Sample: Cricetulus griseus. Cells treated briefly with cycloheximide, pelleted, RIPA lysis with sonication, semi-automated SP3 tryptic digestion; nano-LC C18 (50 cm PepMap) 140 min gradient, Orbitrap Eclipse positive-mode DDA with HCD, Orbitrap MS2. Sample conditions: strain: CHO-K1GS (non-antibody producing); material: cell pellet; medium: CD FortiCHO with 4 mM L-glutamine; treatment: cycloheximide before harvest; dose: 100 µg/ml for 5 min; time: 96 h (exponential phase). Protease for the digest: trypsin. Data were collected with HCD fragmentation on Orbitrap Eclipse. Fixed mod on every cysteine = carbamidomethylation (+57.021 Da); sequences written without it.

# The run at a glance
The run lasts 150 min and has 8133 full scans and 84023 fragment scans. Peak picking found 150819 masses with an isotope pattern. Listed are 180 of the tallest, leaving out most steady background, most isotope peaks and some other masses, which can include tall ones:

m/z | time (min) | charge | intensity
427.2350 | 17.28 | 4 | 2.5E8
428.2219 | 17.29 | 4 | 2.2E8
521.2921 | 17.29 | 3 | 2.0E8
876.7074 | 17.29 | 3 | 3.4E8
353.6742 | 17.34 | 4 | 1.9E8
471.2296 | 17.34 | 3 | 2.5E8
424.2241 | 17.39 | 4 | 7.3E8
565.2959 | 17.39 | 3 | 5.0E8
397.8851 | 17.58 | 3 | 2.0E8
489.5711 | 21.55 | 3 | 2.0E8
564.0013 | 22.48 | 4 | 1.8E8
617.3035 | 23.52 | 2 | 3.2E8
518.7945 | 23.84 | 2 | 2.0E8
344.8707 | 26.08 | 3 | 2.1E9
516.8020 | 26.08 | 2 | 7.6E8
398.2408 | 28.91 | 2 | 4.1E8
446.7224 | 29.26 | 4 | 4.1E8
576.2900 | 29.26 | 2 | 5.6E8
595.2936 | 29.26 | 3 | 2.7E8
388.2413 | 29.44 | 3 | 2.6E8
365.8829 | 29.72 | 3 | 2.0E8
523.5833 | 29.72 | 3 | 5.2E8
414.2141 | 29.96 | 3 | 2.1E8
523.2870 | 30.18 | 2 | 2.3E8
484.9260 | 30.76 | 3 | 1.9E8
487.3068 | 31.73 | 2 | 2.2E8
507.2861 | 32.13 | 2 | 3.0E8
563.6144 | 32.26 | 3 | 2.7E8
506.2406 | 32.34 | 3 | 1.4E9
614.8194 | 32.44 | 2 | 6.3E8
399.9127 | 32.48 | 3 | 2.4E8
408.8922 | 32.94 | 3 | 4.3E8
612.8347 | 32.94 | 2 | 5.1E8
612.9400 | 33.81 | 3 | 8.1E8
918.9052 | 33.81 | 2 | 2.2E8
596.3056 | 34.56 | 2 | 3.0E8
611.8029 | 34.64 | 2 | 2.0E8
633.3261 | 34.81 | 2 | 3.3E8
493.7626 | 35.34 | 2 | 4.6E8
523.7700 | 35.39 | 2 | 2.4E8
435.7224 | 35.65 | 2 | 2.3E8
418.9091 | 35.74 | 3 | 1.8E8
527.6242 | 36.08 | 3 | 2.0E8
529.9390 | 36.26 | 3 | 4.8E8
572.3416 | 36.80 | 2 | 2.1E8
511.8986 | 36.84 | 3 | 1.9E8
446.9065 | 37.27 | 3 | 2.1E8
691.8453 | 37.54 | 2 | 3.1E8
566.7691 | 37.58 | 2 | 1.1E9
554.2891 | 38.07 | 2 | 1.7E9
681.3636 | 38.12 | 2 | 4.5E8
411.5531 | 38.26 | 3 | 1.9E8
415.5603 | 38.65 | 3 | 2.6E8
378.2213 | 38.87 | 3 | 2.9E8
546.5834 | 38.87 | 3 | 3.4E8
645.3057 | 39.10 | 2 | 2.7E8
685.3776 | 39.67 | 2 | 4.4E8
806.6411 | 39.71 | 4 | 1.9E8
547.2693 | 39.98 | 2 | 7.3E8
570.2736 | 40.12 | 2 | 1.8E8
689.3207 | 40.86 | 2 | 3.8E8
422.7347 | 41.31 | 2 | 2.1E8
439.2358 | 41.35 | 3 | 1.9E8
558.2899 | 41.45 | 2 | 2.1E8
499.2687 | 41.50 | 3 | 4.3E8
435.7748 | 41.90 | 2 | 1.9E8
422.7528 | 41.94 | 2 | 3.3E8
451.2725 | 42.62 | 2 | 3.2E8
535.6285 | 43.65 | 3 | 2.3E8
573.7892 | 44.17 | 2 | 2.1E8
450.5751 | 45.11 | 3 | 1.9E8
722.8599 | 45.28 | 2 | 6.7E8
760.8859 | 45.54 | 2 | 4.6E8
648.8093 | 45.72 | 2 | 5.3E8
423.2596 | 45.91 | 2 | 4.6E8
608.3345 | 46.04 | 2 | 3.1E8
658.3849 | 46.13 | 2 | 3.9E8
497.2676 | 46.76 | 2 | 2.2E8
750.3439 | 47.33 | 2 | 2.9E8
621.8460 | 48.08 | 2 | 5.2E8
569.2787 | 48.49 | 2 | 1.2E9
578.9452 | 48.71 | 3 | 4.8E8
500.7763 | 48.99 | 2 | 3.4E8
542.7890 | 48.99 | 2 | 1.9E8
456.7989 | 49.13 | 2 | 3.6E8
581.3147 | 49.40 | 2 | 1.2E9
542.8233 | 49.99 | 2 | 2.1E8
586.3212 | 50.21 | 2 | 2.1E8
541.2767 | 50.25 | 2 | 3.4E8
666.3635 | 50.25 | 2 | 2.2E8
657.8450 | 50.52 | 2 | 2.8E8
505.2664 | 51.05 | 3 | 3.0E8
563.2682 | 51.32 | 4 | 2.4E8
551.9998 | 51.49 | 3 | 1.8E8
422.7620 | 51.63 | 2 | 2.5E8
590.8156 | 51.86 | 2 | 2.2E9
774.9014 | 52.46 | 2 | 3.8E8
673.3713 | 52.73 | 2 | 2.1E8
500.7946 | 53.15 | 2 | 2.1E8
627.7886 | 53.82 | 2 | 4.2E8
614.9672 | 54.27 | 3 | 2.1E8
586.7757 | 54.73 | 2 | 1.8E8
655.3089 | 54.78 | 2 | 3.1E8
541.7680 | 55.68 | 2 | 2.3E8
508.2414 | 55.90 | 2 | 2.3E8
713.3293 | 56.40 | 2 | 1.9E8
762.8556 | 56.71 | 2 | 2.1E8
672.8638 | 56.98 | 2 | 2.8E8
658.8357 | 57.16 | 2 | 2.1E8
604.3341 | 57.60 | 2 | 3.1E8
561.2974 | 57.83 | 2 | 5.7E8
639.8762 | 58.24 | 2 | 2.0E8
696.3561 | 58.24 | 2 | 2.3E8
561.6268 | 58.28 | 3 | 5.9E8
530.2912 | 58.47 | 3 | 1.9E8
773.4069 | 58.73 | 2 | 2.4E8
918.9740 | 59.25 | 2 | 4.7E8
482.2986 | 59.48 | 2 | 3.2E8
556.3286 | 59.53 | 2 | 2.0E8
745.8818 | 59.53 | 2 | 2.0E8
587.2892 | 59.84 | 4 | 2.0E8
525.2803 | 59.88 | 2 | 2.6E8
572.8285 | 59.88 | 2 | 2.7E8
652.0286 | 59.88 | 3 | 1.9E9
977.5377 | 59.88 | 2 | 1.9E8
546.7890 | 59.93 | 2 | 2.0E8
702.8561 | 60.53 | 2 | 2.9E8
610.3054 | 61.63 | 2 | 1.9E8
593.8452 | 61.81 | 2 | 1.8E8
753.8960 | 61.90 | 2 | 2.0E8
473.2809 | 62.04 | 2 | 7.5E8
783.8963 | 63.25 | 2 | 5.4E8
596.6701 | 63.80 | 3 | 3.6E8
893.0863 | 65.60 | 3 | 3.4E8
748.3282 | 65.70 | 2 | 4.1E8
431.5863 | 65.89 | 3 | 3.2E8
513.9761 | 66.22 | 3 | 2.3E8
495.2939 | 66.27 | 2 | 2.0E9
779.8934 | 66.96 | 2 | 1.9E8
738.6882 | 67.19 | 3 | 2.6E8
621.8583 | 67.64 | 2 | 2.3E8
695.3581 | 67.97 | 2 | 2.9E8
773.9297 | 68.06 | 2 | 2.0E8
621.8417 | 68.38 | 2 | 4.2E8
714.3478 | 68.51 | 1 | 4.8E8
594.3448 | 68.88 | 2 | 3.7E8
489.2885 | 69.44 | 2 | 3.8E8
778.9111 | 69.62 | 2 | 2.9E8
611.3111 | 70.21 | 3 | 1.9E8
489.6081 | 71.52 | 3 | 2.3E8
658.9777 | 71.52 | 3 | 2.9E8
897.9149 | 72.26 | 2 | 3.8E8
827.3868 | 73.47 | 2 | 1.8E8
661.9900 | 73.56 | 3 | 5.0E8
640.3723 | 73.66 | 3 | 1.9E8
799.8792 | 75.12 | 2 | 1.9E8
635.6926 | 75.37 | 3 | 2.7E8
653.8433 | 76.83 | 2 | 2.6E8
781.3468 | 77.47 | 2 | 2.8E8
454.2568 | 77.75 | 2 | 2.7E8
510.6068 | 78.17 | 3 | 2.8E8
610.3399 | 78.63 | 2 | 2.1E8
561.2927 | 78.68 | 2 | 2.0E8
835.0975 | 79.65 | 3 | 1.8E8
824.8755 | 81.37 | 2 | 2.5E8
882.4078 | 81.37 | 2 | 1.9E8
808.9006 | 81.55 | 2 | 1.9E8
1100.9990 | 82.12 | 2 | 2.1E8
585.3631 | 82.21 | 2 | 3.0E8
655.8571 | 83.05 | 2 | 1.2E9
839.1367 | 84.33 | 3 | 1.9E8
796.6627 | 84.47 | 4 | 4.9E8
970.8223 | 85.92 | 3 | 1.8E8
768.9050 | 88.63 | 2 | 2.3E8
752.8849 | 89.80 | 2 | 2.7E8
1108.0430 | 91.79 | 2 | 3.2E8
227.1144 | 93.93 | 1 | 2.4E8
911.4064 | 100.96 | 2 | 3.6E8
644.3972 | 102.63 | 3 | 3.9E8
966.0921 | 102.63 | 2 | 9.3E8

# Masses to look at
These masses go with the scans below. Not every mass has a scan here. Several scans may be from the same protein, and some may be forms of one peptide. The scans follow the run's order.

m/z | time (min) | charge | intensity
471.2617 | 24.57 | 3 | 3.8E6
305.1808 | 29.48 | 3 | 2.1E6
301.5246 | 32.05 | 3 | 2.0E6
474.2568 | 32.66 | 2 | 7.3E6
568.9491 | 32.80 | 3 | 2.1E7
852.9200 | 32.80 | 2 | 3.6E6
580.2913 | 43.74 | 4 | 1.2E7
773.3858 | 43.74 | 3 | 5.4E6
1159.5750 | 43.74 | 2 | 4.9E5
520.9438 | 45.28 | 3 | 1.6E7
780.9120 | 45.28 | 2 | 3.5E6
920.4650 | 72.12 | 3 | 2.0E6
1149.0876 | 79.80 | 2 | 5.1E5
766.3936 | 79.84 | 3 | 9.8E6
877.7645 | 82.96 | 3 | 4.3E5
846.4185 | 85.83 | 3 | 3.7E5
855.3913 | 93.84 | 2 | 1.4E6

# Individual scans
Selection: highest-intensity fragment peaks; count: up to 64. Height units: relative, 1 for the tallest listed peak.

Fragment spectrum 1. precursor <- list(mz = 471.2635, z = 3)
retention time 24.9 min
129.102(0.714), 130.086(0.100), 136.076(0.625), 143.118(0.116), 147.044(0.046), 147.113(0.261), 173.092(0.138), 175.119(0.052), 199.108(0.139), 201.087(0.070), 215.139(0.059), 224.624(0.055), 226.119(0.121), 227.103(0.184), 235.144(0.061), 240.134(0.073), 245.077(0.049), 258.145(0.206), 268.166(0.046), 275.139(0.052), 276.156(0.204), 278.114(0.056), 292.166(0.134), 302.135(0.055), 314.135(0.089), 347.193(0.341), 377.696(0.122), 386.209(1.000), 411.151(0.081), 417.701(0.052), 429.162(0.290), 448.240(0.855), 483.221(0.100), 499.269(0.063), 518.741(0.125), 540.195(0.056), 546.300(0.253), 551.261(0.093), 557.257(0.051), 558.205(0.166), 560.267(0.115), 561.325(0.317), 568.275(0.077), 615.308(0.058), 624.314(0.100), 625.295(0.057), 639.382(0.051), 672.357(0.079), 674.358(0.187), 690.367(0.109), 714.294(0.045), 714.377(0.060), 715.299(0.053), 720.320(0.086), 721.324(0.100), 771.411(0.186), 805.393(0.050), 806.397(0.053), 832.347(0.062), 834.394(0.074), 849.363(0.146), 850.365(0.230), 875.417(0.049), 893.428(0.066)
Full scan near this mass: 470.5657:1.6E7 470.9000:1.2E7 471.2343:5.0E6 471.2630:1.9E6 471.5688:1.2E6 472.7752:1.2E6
Assignments: -
Possible identities: unknown
Several fragments fit a peptide of similar m/z: YKPESDELTAEK (3+, m/z 470.57): y1 147.11, y2 276.16, b2 292.17, y3 347.19, y4 448.24, y5 561.33, y6 690.37, b6 720.32, y7 805.39, b7 849.36

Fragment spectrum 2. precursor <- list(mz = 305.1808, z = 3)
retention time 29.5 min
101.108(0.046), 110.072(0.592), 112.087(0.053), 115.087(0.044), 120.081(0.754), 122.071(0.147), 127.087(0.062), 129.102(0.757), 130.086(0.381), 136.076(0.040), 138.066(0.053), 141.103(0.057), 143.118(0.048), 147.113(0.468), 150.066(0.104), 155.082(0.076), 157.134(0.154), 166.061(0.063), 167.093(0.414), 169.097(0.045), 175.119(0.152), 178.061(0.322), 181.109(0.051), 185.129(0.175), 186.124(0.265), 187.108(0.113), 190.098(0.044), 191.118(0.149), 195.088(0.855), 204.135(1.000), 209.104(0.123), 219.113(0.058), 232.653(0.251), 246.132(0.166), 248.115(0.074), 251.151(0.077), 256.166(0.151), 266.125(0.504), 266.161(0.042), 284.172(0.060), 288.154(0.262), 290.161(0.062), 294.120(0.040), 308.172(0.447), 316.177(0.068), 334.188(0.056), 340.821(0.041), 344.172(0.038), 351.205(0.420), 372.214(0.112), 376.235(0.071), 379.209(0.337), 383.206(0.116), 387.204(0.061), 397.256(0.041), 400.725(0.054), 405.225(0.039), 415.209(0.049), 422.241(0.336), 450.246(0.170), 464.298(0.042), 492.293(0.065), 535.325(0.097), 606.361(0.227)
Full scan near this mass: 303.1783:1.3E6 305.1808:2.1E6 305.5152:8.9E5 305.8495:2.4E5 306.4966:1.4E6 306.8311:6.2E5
Assignments:
129.10: y1-H2O
120.08: imm F
110.07: imm H
147.11: y1
130.09: y1-NH3
379.21: b3
422.24: y3
535.33: y4
251.15: b2
492.29: b4
400.73: y6++
101.11: imm K
464.30: a4
Possible identities:
1. LHQIFQK - 0.95
Source protein: Vacuolar protein sorting-associated protein 37A (Vps37a, A0A9J7J8F8)

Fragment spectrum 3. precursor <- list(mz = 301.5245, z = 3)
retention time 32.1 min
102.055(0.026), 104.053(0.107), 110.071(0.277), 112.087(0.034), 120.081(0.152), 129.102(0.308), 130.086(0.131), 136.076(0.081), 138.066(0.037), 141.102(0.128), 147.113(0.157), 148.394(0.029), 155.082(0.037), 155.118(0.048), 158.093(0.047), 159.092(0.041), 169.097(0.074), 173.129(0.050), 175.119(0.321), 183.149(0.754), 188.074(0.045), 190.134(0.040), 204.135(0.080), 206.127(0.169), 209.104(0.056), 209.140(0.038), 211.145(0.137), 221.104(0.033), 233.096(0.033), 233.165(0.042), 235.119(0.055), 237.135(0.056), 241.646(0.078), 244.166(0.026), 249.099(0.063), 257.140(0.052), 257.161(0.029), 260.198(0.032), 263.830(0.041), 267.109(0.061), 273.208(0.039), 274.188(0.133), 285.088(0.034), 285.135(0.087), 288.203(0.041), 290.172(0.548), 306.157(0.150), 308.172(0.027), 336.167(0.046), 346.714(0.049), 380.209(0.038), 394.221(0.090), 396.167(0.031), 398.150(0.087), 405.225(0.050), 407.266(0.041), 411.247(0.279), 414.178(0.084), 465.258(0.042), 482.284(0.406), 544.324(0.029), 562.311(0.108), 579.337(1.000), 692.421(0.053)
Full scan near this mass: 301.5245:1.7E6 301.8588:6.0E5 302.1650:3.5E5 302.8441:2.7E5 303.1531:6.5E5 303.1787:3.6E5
Assignments:
579.34: y5
183.15: a2
290.17: y5++
482.28: y4
175.12: y1
411.25: y3
110.07: imm H
206.13: y3++
306.16: PAH internal
211.15: b2
274.19: y2
141.10: PA-CO internal
562.31: y5-NH3
394.22: y3-NH3
241.65: y4++
169.10: PA internal
209.10: AH internal
237.14: HV internal
692.42: y6
405.23: PAHV internal
346.71: y6++
158.09: y1-NH3
465.26: y4-NH3
263.83: y7+++
209.14: HV-CO internal
112.09: imm R-NH3
257.16: y2-NH3
308.17: AHV internal
Possible identities:
1. LPLPAHVR - 0.99
Source protein: TLC domain containing 1 (Tlcd1, G3IGI1)

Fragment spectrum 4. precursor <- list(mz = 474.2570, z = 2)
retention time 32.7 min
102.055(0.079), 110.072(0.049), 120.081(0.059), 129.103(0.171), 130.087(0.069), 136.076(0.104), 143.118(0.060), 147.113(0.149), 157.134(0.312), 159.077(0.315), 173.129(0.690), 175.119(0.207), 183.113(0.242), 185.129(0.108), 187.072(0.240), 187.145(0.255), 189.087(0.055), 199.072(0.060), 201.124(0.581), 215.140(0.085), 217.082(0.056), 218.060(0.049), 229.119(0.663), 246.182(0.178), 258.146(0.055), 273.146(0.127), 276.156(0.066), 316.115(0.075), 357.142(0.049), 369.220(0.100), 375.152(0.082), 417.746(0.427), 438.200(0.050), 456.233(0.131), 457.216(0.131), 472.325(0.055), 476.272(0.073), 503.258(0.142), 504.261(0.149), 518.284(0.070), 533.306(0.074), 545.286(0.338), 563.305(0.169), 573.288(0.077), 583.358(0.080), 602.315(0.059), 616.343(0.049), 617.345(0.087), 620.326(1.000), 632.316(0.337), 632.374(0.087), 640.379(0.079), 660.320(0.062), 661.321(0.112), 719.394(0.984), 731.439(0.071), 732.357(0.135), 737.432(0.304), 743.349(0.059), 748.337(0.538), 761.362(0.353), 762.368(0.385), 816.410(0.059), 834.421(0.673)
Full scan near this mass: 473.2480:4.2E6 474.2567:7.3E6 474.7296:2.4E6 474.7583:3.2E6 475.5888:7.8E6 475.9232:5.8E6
Assignments:
620.33: y6
719.39: y7
834.42: y8
229.12: b2
201.12: a2
246.18: y2
129.10: y1-H2O
563.31: y5
147.11: y1
375.15: GSTE internal
102.06: imm E
573.29: b6
476.27: y4
130.09: y1-NH3
602.32: y6-H2O
816.41: y8-H2O
189.09: ST internal
Possible identities:
1. LDVGSTEVK - 0.99
Source protein: B-cell receptor-associated protein (Bcap31, G3HSX3)

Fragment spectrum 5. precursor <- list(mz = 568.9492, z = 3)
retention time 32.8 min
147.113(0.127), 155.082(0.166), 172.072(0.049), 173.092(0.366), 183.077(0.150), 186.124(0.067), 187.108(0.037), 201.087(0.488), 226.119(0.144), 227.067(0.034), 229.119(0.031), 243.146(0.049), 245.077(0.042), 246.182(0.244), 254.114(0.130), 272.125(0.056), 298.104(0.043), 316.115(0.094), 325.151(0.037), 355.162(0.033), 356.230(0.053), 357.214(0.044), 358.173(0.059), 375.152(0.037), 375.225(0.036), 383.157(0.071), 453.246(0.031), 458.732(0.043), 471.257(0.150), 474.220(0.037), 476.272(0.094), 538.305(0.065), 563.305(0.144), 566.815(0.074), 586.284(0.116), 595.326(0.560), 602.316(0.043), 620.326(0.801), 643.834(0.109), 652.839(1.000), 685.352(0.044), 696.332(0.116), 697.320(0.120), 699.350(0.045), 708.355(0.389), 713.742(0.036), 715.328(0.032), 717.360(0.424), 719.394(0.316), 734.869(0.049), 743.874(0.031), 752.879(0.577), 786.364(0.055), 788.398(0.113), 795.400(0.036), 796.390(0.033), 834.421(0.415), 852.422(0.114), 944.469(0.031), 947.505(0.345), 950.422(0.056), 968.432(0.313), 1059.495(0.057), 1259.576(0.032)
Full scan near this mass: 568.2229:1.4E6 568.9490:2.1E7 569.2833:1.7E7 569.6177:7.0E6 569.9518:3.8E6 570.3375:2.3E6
Compared with scan 4, the neutral mass is about 757.33 Da heavier. The peaks in common include that scan's y1, y2, y4, y5, y6, y7 and y8.
Assignments:
652.84: y13++
620.33: y6
752.88: y15++
595.33: y12++
201.09: b2
717.36: y14++
834.42: y8
708.36: y14-H2O++
173.09: a2
947.51: y9
719.39: y7
968.43: b10-H2O
246.18: y2
183.08: b2-H2O
563.31: y5
254.11: b3-H2O
147.11: y1
788.40: y16++
643.83: y13-H2O++
316.12: AED internal
476.27: y4
566.82: y11++
383.16: b4-H2O
186.12: GK internal
538.31: y10++
358.17: DGGK internal
272.13: b3
356.23: GGKL internal
243.15: GGK internal
357.21: y3-H2O
298.10: AED-H2O internal
602.32: y6-H2O
245.08: ED internal
375.15: GSTE internal
375.23: y3
227.07: ED-H2O internal
229.12: LD internal
743.87: y15-H2O++
Possible identities:
1. EAAEDGGKLDVGSTEVK - 0.99
Source protein: B-cell receptor-associated protein (Bcap31, G3HSX3)

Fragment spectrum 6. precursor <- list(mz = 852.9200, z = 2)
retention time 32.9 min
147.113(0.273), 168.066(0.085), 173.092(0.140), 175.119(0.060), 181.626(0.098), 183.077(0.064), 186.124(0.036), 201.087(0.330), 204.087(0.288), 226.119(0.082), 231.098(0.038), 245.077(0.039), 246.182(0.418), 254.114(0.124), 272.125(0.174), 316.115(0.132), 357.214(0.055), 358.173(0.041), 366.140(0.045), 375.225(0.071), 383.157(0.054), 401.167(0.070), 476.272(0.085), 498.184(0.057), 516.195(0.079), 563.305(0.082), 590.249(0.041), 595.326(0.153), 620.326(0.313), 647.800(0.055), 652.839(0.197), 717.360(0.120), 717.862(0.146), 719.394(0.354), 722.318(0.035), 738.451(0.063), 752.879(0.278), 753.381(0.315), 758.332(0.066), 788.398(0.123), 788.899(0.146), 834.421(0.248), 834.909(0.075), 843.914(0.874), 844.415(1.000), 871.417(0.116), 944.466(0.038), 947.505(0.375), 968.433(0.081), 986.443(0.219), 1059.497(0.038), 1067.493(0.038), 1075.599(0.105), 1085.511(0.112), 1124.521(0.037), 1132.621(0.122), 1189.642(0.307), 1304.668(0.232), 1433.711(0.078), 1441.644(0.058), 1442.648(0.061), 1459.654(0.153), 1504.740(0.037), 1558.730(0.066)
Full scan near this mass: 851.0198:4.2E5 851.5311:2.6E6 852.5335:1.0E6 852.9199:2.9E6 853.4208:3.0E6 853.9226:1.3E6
Same neutral mass as scan 5, in a different charge state and at about the same time. The peaks in common include scan 5's y7, y8, y9, y12++, y13++, y14++, y15++ and y16++.
Assignments:
844.42: parent-H2O++ isotope
843.91: parent-H2O++
246.18: y2
947.51: y9
719.39: y7
201.09: b2
753.38: y15++ isotope
620.33: y6
1189.64: y12
752.88: y15++
147.11: y1
834.42: y8
1304.67: y13
986.44: b10
652.84: y13++
272.13: b3
1459.65: b15
595.33: y12++
717.86: y14++ isotope
788.90: y16++ isotope
173.09: a2
316.12: AED internal
254.11: b3-H2O
788.40: y16++
1132.62: y11
717.36: y14++
871.42: b9
1085.51: b11
1075.60: y10
476.27: y4
563.31: y5
968.43: b10-H2O
516.20: b5
1433.71: y14
375.23: y3
401.17: b4
758.33: b8
1558.73: b16
183.08: b2-H2O
1442.65: b15-H2O isotope
1441.64: b15-H2O
498.18: b5-H2O
357.21: y3-H2O
383.16: b4-H2O
358.17: DGGK internal
245.08: ED internal
1067.49: b11-H2O
231.10: TE internal
1124.52: b12-H2O
1504.74: y15
186.12: GK internal
Possible identities:
1. EAAEDGGKLDVGSTEVK - 0.99
Source protein: B-cell receptor-associated protein (Bcap31, G3HSX3)

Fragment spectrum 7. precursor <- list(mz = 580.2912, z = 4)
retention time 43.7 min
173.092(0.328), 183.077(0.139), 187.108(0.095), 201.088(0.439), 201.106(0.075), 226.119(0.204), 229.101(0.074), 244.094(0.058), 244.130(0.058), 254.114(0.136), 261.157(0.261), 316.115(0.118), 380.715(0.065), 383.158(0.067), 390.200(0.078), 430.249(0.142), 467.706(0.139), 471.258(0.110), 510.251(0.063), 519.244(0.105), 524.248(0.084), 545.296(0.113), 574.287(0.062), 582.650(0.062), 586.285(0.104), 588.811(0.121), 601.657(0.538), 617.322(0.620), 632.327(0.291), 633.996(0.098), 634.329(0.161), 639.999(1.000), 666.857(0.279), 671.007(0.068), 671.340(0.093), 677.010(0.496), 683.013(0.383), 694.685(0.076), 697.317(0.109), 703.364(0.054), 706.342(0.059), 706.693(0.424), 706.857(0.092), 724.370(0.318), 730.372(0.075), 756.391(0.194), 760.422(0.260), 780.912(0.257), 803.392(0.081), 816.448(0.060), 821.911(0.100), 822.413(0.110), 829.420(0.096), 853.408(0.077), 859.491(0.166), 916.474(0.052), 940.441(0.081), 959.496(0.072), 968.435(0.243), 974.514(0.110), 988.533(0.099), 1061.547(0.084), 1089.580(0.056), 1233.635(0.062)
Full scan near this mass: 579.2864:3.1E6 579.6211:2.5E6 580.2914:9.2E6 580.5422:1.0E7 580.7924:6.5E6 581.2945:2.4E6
Relative to scan 5, the neutral mass is about 613.31 Da heavier. The peaks in common include that scan's b2. Shifted by that mass: that scan's y1 to 760.42 (y6 here), y2 to 859.49 (y7 here), y3 to 988.53 (y8 here), y4 to 1089.58 (y9 here), y6 to 1233.64 (y11 here).
Assignments:
640.00: y18+++
617.32: y11++
601.66: y17+++
201.09: b2
706.69: y20+++
683.01: y19+++
173.09: a2
724.37: y13++
632.33: y5
666.86: y12++
261.16: y2
760.42: y6
780.91: y14++
968.44: b10-H2O
859.49: y7
430.25: y7++
183.08: b2-H2O
254.11: b3-H2O
588.81: y10++
316.12: AED internal
545.30: y9++
519.24: y4
988.53: y8
390.20: y3
853.41: b9-H2O
730.37: y21+++
959.50: y18++
383.16: b4-H2O
380.72: y6++
1233.64: y11
582.65: y16+++
244.09: EN internal
244.13: a3
1089.58: y9
Possible identities:
1. EAAEDGGKLDVGSTEVKLEENK - 0.99
Source protein: B-cell receptor-associated protein (Bcap31, G3HSX3)

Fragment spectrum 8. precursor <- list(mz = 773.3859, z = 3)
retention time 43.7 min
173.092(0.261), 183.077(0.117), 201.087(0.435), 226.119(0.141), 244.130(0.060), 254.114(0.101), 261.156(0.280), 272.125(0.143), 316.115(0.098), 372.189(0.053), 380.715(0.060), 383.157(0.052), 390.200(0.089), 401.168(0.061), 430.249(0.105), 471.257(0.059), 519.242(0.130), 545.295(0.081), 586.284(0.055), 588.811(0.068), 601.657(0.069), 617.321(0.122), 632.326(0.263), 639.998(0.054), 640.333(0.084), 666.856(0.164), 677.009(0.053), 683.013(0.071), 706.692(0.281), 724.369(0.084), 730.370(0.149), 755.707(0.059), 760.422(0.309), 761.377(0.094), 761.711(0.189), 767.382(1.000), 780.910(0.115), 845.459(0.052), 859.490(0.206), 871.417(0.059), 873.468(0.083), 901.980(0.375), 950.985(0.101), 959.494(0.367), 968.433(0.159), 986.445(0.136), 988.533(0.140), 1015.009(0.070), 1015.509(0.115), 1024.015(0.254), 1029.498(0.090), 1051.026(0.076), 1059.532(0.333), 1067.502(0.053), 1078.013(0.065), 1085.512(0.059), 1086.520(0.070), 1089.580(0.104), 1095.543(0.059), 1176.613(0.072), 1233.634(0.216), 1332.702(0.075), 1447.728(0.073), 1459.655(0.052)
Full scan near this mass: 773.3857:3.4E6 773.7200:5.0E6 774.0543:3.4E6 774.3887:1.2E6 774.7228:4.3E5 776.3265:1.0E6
Same neutral mass as scan 7, at another charge and at about the same time. Recurring here: that scan's y11++, y12++, y13++, y14++, y18++, y19+++, y20+++ and y21+++.
Assignments:
767.38: parent-H2O+++
201.09: b2
901.98: y17++
959.49: y18++
1059.53: y20++
760.42: y6
706.69: y20+++
261.16: y2
632.33: y5
173.09: a2
1024.02: y19++
1233.63: y11
859.49: y7
666.86: y12++
968.43: b10-H2O
730.37: y21+++
272.13: b3
988.53: y8
986.45: b10
519.24: y4
617.32: y11++
183.08: b2-H2O
780.91: y14++
1015.51: y19-NH3++
430.25: y7++
1089.58: y9
254.11: b3-H2O
950.99: y18-NH3++
316.12: AED internal
1029.50: b20++
390.20: y3
724.37: y13++
873.47: y16++
545.30: y9++
1051.03: y20-NH3++
1332.70: y12
1447.73: y13
1176.61: y10
683.01: y19+++
1086.52: b21++
1015.01: y19-H2O++
588.81: y10++
1078.01: b21-NH3++
401.17: b4
244.13: a3
380.72: y6++
871.42: b9
1085.51: b11
1067.50: b11-H2O
372.19: y3-H2O
383.16: b4-H2O
1459.66: b15
Possible identities:
1. EAAEDGGKLDVGSTEVKLEENK - 0.99
Source protein: B-cell receptor-associated protein (Bcap31, G3HSX3)

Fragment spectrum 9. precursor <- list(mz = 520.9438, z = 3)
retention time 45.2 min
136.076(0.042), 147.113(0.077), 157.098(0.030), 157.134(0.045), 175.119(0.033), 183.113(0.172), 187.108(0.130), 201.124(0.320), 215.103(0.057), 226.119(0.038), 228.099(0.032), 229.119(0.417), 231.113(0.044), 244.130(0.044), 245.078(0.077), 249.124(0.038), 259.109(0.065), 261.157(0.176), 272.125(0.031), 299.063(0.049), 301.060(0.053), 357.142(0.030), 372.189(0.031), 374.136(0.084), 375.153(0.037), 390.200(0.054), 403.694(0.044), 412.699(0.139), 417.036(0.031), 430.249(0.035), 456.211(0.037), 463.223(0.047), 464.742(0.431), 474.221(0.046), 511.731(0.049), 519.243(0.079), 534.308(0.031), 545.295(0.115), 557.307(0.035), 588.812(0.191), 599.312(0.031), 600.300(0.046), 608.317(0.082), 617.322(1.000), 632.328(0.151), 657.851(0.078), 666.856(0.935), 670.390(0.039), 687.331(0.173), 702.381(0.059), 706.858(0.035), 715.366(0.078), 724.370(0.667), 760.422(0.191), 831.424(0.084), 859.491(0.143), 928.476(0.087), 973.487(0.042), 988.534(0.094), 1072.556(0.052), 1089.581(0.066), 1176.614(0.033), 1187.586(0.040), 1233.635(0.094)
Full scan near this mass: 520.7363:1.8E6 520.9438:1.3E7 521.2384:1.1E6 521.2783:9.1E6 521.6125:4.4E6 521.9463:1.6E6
Compared with scan 4, the neutral mass is about 613.31 Da heavier. The peaks in common include that scan's b2 and y1. Moved by the same mass: that scan's y2 to 859.49 (y7 here), y4 to 1089.58 (y9 here), y5 to 1176.61 (y10 here), y6 to 1233.64 (y11 here).
Assignments:
617.32: y11++
666.86: y12++
724.37: y13++
229.12: b2
201.12: a2
760.42: y6
588.81: y10++
261.16: y2
632.33: y5
859.49: y7
187.11: DV-CO internal
545.30: y9++
988.53: y8
1233.64: y11
608.32: y11-H2O++
519.24: y4
715.37: y13-H2O++
657.85: y12-H2O++
147.11: y1
1089.58: y9
215.10: DV internal
390.20: y3
1072.56: y9-NH3
244.13: y2-NH3
375.15: GSTE internal
430.25: y7++
1176.61: y10
372.19: y3-H2O
272.13: DVG internal
157.10: VG internal
Possible identities:
1. LDVGSTEVKLEENK - 0.99
Source protein: B-cell receptor-associated protein (Bcap31, G3HSX3)

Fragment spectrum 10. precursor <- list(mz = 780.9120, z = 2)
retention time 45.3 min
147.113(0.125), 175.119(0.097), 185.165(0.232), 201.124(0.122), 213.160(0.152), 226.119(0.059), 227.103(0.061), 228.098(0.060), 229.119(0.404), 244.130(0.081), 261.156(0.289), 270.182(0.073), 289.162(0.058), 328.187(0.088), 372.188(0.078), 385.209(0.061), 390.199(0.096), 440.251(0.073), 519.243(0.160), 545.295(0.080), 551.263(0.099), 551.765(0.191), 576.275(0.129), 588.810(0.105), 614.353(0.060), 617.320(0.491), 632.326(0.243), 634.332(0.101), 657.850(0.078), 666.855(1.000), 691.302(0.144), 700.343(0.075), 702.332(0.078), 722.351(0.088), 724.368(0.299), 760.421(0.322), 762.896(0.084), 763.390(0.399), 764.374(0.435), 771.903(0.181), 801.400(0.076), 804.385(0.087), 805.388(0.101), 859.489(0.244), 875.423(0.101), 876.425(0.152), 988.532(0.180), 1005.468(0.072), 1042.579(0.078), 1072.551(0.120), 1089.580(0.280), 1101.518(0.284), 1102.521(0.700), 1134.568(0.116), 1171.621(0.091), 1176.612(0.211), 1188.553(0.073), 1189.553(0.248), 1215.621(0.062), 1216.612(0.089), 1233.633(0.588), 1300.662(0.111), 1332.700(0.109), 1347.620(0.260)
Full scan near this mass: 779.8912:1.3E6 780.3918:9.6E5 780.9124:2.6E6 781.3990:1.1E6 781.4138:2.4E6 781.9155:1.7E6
The same neutral mass as scan 9, at another charge and at about the same time. The peaks in common include scan 9's y9, y9++, y10, y10++, y11, y11++, y12++ and y13++.
Assignments:
666.86: y12++
1233.63: y11
617.32: y11++
229.12: b2
760.42: y6
724.37: y13++
261.16: y2
1089.58: y9
859.49: y7
632.33: y5
1176.61: y10
771.90: parent-H2O++
988.53: y8
519.24: y4
147.11: y1
201.12: a2
1072.55: y9-NH3
1300.66: b12
1332.70: y12
588.81: y10++
390.20: y3
1171.62: b11
1216.61: y11-NH3
328.19: b3
244.13: y2-NH3
545.30: y9++
702.33: b7
372.19: y3-H2O
1042.58: b10
657.85: y12-H2O++
801.40: b8
1215.62: y11-H2O
385.21: b4
Possible identities:
1. LDVGSTEVKLEENK - 0.99
Source protein: B-cell receptor-associated protein (Bcap31, G3HSX3)
Apparently also in the isolation window: VLGTSPEAIDSAENR (2+, m/z 779.89): y1 175.12, b2 213.16, b3 270.18, y2 289.16, y5 576.28, y6 691.30, y7 804.39, y8 875.42, y10 1101.52, y11 1188.55

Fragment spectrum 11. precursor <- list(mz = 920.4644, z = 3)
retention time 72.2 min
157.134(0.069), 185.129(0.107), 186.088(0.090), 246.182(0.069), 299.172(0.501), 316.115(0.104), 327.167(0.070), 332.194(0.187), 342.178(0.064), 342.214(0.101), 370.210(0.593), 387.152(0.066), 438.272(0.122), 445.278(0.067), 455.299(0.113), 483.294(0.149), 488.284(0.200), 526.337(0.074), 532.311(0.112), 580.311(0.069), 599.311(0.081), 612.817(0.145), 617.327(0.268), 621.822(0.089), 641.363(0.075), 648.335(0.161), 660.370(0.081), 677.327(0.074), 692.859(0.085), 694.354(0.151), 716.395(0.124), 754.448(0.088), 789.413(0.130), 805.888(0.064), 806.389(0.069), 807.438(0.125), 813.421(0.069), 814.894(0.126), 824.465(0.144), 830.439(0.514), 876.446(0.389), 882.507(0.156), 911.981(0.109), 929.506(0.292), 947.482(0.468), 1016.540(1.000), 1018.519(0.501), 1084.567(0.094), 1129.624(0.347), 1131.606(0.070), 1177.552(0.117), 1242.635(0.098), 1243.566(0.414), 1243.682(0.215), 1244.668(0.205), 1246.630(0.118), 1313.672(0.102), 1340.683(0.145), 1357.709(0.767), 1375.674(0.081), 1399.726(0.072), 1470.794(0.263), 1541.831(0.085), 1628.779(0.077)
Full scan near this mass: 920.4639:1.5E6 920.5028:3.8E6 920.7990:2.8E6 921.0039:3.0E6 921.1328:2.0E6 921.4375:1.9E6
Assignments:
1018.52: y10
947.48: y9
876.45: y8
332.19: y3
648.34: b13-H2O++
882.51: b8
612.82: b12-H2O++
789.41: y7
814.89: b16++
1246.63: y12
532.31: y5
316.12: AED internal
1313.67: b13
1242.64: b12
1084.57: b10
621.82: b12++
754.45: b7
692.86: b14++
1375.67: y13
660.37: y6
1628.78: b16
641.36: b6
526.34: b5
1131.61: y11
806.39: b16-H2O++ isotope
445.28: y4
387.15: AAED internal
805.89: b16-H2O++
Possible identities:
1. KGLQVDLQSDGTAAEDIAASEQSLGQK - 0.99
Source protein: DNA replication licensing factor MCM4 (Mcm4, G3I2I1)
Apparently also in the isolation window: ALNALNNLSVNVENQVK (2+, m/z 920.50): b2 185.13, y2 246.18, b3 299.17, b4 370.21, b5 483.29, y4 488.28, y5 617.33, y6 716.40, b8 824.47, y7 830.44, y8 929.51, y9 1016.54, y10 1129.62, y12 1357.71, y13 1470.79, y14 1541.83

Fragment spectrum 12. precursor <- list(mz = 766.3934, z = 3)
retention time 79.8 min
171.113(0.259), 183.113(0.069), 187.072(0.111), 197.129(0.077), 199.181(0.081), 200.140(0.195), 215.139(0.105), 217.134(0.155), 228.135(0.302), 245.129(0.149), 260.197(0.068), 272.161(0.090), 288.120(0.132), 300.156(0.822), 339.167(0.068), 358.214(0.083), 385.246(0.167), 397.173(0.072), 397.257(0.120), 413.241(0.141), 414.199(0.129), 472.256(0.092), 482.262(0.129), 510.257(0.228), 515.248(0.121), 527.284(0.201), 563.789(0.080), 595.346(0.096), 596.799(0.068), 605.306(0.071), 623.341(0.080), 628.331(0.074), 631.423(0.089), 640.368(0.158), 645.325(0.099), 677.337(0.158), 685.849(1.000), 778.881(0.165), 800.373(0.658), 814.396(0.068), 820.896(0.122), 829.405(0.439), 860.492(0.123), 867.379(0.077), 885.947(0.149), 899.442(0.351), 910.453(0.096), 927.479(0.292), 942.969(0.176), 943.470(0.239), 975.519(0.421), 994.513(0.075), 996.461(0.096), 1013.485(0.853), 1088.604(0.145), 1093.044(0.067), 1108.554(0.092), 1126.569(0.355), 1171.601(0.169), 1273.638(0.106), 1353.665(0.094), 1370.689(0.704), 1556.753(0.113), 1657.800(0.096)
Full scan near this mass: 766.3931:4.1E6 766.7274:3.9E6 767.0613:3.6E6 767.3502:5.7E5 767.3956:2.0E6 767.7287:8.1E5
Assignments:
685.85: y11++
1013.49: y8
300.16: b3
1370.69: y11
800.37: y6
829.41: y14++
1126.57: y9
899.44: y7
228.14: IN internal
927.48: b9
171.11: b2
943.47: y16++ isotope
510.26: b5-NH3
527.28: b5
200.14: IN-CO internal
942.97: y16++
1171.60: b11
385.25: a4
778.88: y13++
640.37: b6
677.34: y11-NH3++
217.13: PF-CO internal
885.95: y15++
245.13: PF internal
413.24: b4
288.12: TGE internal
414.20: GEIN internal
820.90: y14-NH3++
397.26: y3
1556.75: y13
187.07: GE internal
1273.64: y10
215.14: IT internal
1657.80: y14
996.46: y8-NH3
910.45: b9-NH3
1353.67: y11-NH3
1108.55: y9-H2O
472.26: PFLN internal
272.16: a3
358.21: PFL internal
563.79: y9++
623.34: b6-NH3
197.13: IT-H2O internal
260.20: y2
Possible identities:
1. LGEINITGEPFLNVNCEHIK - 0.99
Source protein: DNA replication licensing factor MCM4 (Mcm4, G3I2I1)

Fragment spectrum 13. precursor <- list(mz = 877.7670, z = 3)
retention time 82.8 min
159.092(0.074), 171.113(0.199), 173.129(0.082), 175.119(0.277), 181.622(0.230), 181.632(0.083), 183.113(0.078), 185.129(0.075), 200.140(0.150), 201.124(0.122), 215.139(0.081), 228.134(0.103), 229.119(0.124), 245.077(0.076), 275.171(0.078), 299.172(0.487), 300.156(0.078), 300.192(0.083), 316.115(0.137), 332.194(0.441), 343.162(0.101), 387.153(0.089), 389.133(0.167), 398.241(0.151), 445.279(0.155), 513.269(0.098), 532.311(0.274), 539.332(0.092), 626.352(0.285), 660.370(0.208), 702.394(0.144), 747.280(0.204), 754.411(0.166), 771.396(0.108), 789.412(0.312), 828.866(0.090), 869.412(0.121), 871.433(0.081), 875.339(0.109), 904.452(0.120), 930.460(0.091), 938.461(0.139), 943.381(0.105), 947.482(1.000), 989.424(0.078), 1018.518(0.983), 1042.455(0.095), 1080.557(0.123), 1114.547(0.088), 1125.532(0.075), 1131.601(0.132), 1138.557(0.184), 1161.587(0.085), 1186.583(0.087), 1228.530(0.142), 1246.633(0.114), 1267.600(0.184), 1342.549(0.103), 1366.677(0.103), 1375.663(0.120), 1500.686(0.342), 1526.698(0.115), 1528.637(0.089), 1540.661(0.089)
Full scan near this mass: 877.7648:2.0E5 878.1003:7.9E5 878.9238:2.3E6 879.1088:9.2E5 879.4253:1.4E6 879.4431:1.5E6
Compared with scan 11, this peptide measures about 128.09 Da lighter. Recurring here: scan 11's y5, y6, y7, y9, y10, y11, y12 and y13. Shifted by that mass: that scan's b5 to 398.24 (b4 here), b6 to 513.27 (b5 here), b7 to 626.35 (b6 here), b8 to 754.41 (b7 here), b12 to 1114.55 (b11 here).
Assignments:
947.48: y9
1018.52: y10
299.17: b3
332.19: y3
1500.69: b15
789.41: y7
626.35: b6
532.31: y5
660.37: y6
171.11: b2
754.41: b7
445.28: y4
398.24: b4
200.14: QV-CO internal
938.46: b9-H2O
316.12: AED internal
1131.60: y11
229.12: DL internal
201.12: SL internal
1375.66: y13
1246.63: y12
771.40: y7-H2O
228.13: QV internal
343.16: QVD internal
513.27: b5
930.46: y9-NH3
387.15: AAED internal
1114.55: b11
173.13: SL-CO internal
300.16: DIA internal
183.11: SL-H2O internal
275.17: y2
245.08: ED internal
185.13: IA internal
Possible identities:
1. GLQVDLQSDGTAAEDIAASEQSLGQK - 0.99
Source protein: DNA replication licensing factor MCM4 (Mcm4, G3I2I1)

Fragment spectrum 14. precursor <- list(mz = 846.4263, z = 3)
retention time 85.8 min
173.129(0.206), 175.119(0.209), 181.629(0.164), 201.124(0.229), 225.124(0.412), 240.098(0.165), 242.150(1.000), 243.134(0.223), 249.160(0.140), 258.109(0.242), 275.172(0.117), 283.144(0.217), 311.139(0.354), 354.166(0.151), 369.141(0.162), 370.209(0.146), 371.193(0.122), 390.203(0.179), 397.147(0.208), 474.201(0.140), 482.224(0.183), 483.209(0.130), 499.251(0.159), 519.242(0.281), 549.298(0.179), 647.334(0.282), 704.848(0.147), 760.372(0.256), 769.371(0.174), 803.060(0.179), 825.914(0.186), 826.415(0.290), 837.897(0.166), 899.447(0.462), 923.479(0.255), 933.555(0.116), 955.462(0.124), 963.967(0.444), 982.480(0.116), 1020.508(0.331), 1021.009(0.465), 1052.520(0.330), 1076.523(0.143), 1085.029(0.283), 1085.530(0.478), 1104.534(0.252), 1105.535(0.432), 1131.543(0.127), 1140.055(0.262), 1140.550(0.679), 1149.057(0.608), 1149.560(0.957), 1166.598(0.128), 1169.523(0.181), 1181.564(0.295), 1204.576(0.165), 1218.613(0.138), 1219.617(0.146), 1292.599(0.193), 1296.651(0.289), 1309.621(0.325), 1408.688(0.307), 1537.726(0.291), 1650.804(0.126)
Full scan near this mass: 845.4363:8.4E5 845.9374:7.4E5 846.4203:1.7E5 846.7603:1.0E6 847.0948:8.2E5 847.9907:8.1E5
Assignments: -
Possible identities: no reliable match

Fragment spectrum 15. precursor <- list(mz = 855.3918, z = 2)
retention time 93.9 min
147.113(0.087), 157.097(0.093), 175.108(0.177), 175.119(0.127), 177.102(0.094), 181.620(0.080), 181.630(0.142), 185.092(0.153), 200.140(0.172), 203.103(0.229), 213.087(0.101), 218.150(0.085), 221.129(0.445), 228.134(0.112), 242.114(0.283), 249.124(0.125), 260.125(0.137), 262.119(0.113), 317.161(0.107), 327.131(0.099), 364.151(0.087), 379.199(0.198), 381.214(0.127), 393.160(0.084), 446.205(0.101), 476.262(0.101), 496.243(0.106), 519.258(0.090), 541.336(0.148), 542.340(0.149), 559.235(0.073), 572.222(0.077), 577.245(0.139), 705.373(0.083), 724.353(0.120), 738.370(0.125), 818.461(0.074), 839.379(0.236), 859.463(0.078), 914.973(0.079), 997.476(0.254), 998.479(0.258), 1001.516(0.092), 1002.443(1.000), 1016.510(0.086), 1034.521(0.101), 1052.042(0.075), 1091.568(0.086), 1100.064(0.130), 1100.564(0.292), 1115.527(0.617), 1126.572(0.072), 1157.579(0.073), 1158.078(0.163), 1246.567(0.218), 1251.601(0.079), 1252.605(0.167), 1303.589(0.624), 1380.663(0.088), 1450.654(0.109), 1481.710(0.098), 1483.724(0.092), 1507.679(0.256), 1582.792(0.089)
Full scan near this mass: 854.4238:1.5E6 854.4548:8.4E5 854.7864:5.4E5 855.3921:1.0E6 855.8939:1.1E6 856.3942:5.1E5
Assignments:
1002.44: y8
1303.59: y11
1115.53: y9
242.11: b3-H2O
1507.68: y13
839.38: y7
203.10: b2
1246.57: y10
175.11: a2
200.14: y2-H2O
185.09: b2-H2O
577.25: b6-H2O
260.13: b3
381.21: y3
724.35: y6
262.12: GFG internal
1450.65: y12
496.24: y4
446.21: b5-H2O
147.11: y1
218.15: y2
393.16: GFGM internal
Possible identities:
1. TTGFGMIYDS(fo)LDYAK - 0.90
Source protein: 40S ribosomal protein S24 (Rps24, A0A3L7IM36)

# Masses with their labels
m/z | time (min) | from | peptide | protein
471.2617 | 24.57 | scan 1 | unknown | -
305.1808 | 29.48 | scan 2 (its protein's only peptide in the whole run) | LHQIFQK | Vps37a (rests on one peptide)
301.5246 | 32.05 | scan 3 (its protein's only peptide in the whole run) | LPLPAHVR | Tlcd1 (rests on one peptide)
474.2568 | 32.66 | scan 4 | LDVGSTEVK | Bcap31
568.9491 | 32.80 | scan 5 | EAAEDGGKLDVGSTEVK | Bcap31
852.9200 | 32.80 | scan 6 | EAAEDGGKLDVGSTEVK | Bcap31
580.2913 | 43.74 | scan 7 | EAAEDGGKLDVGSTEVKLEENK | Bcap31
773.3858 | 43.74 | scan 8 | EAAEDGGKLDVGSTEVKLEENK | Bcap31
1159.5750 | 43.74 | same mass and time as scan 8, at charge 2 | EAAEDGGKLDVGSTEVKLEENK | Bcap31
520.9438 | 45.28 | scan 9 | LDVGSTEVKLEENK | Bcap31
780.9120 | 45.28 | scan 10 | LDVGSTEVKLEENK | Bcap31
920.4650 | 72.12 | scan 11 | KGLQVDLQSDGTAAEDIAASEQSLGQK | Mcm4
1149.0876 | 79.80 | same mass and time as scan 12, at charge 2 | LGEINITGEPFLNVNCEHIK | Mcm4
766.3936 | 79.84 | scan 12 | LGEINITGEPFLNVNCEHIK | Mcm4
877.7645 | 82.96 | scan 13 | GLQVDLQSDGTAAEDIAASEQSLGQK | Mcm4
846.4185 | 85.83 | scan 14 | unknown | -
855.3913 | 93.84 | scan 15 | TTGFGMIYDS(fo)LDYAK | Rps24

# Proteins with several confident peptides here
- Scans 4, 5, 6, 7, 8, 9 and 10: 4 peptides of B-cell receptor-associated protein (Bcap31, G3HSX3). These scans cover residues 160-181 of its 245 residues.
- Scans 11, 12 and 13: 3 peptides of DNA replication licensing factor MCM4 (Mcm4, G3I2I1). These scans cover residues 122-148 and 196-215 of its 862 residues.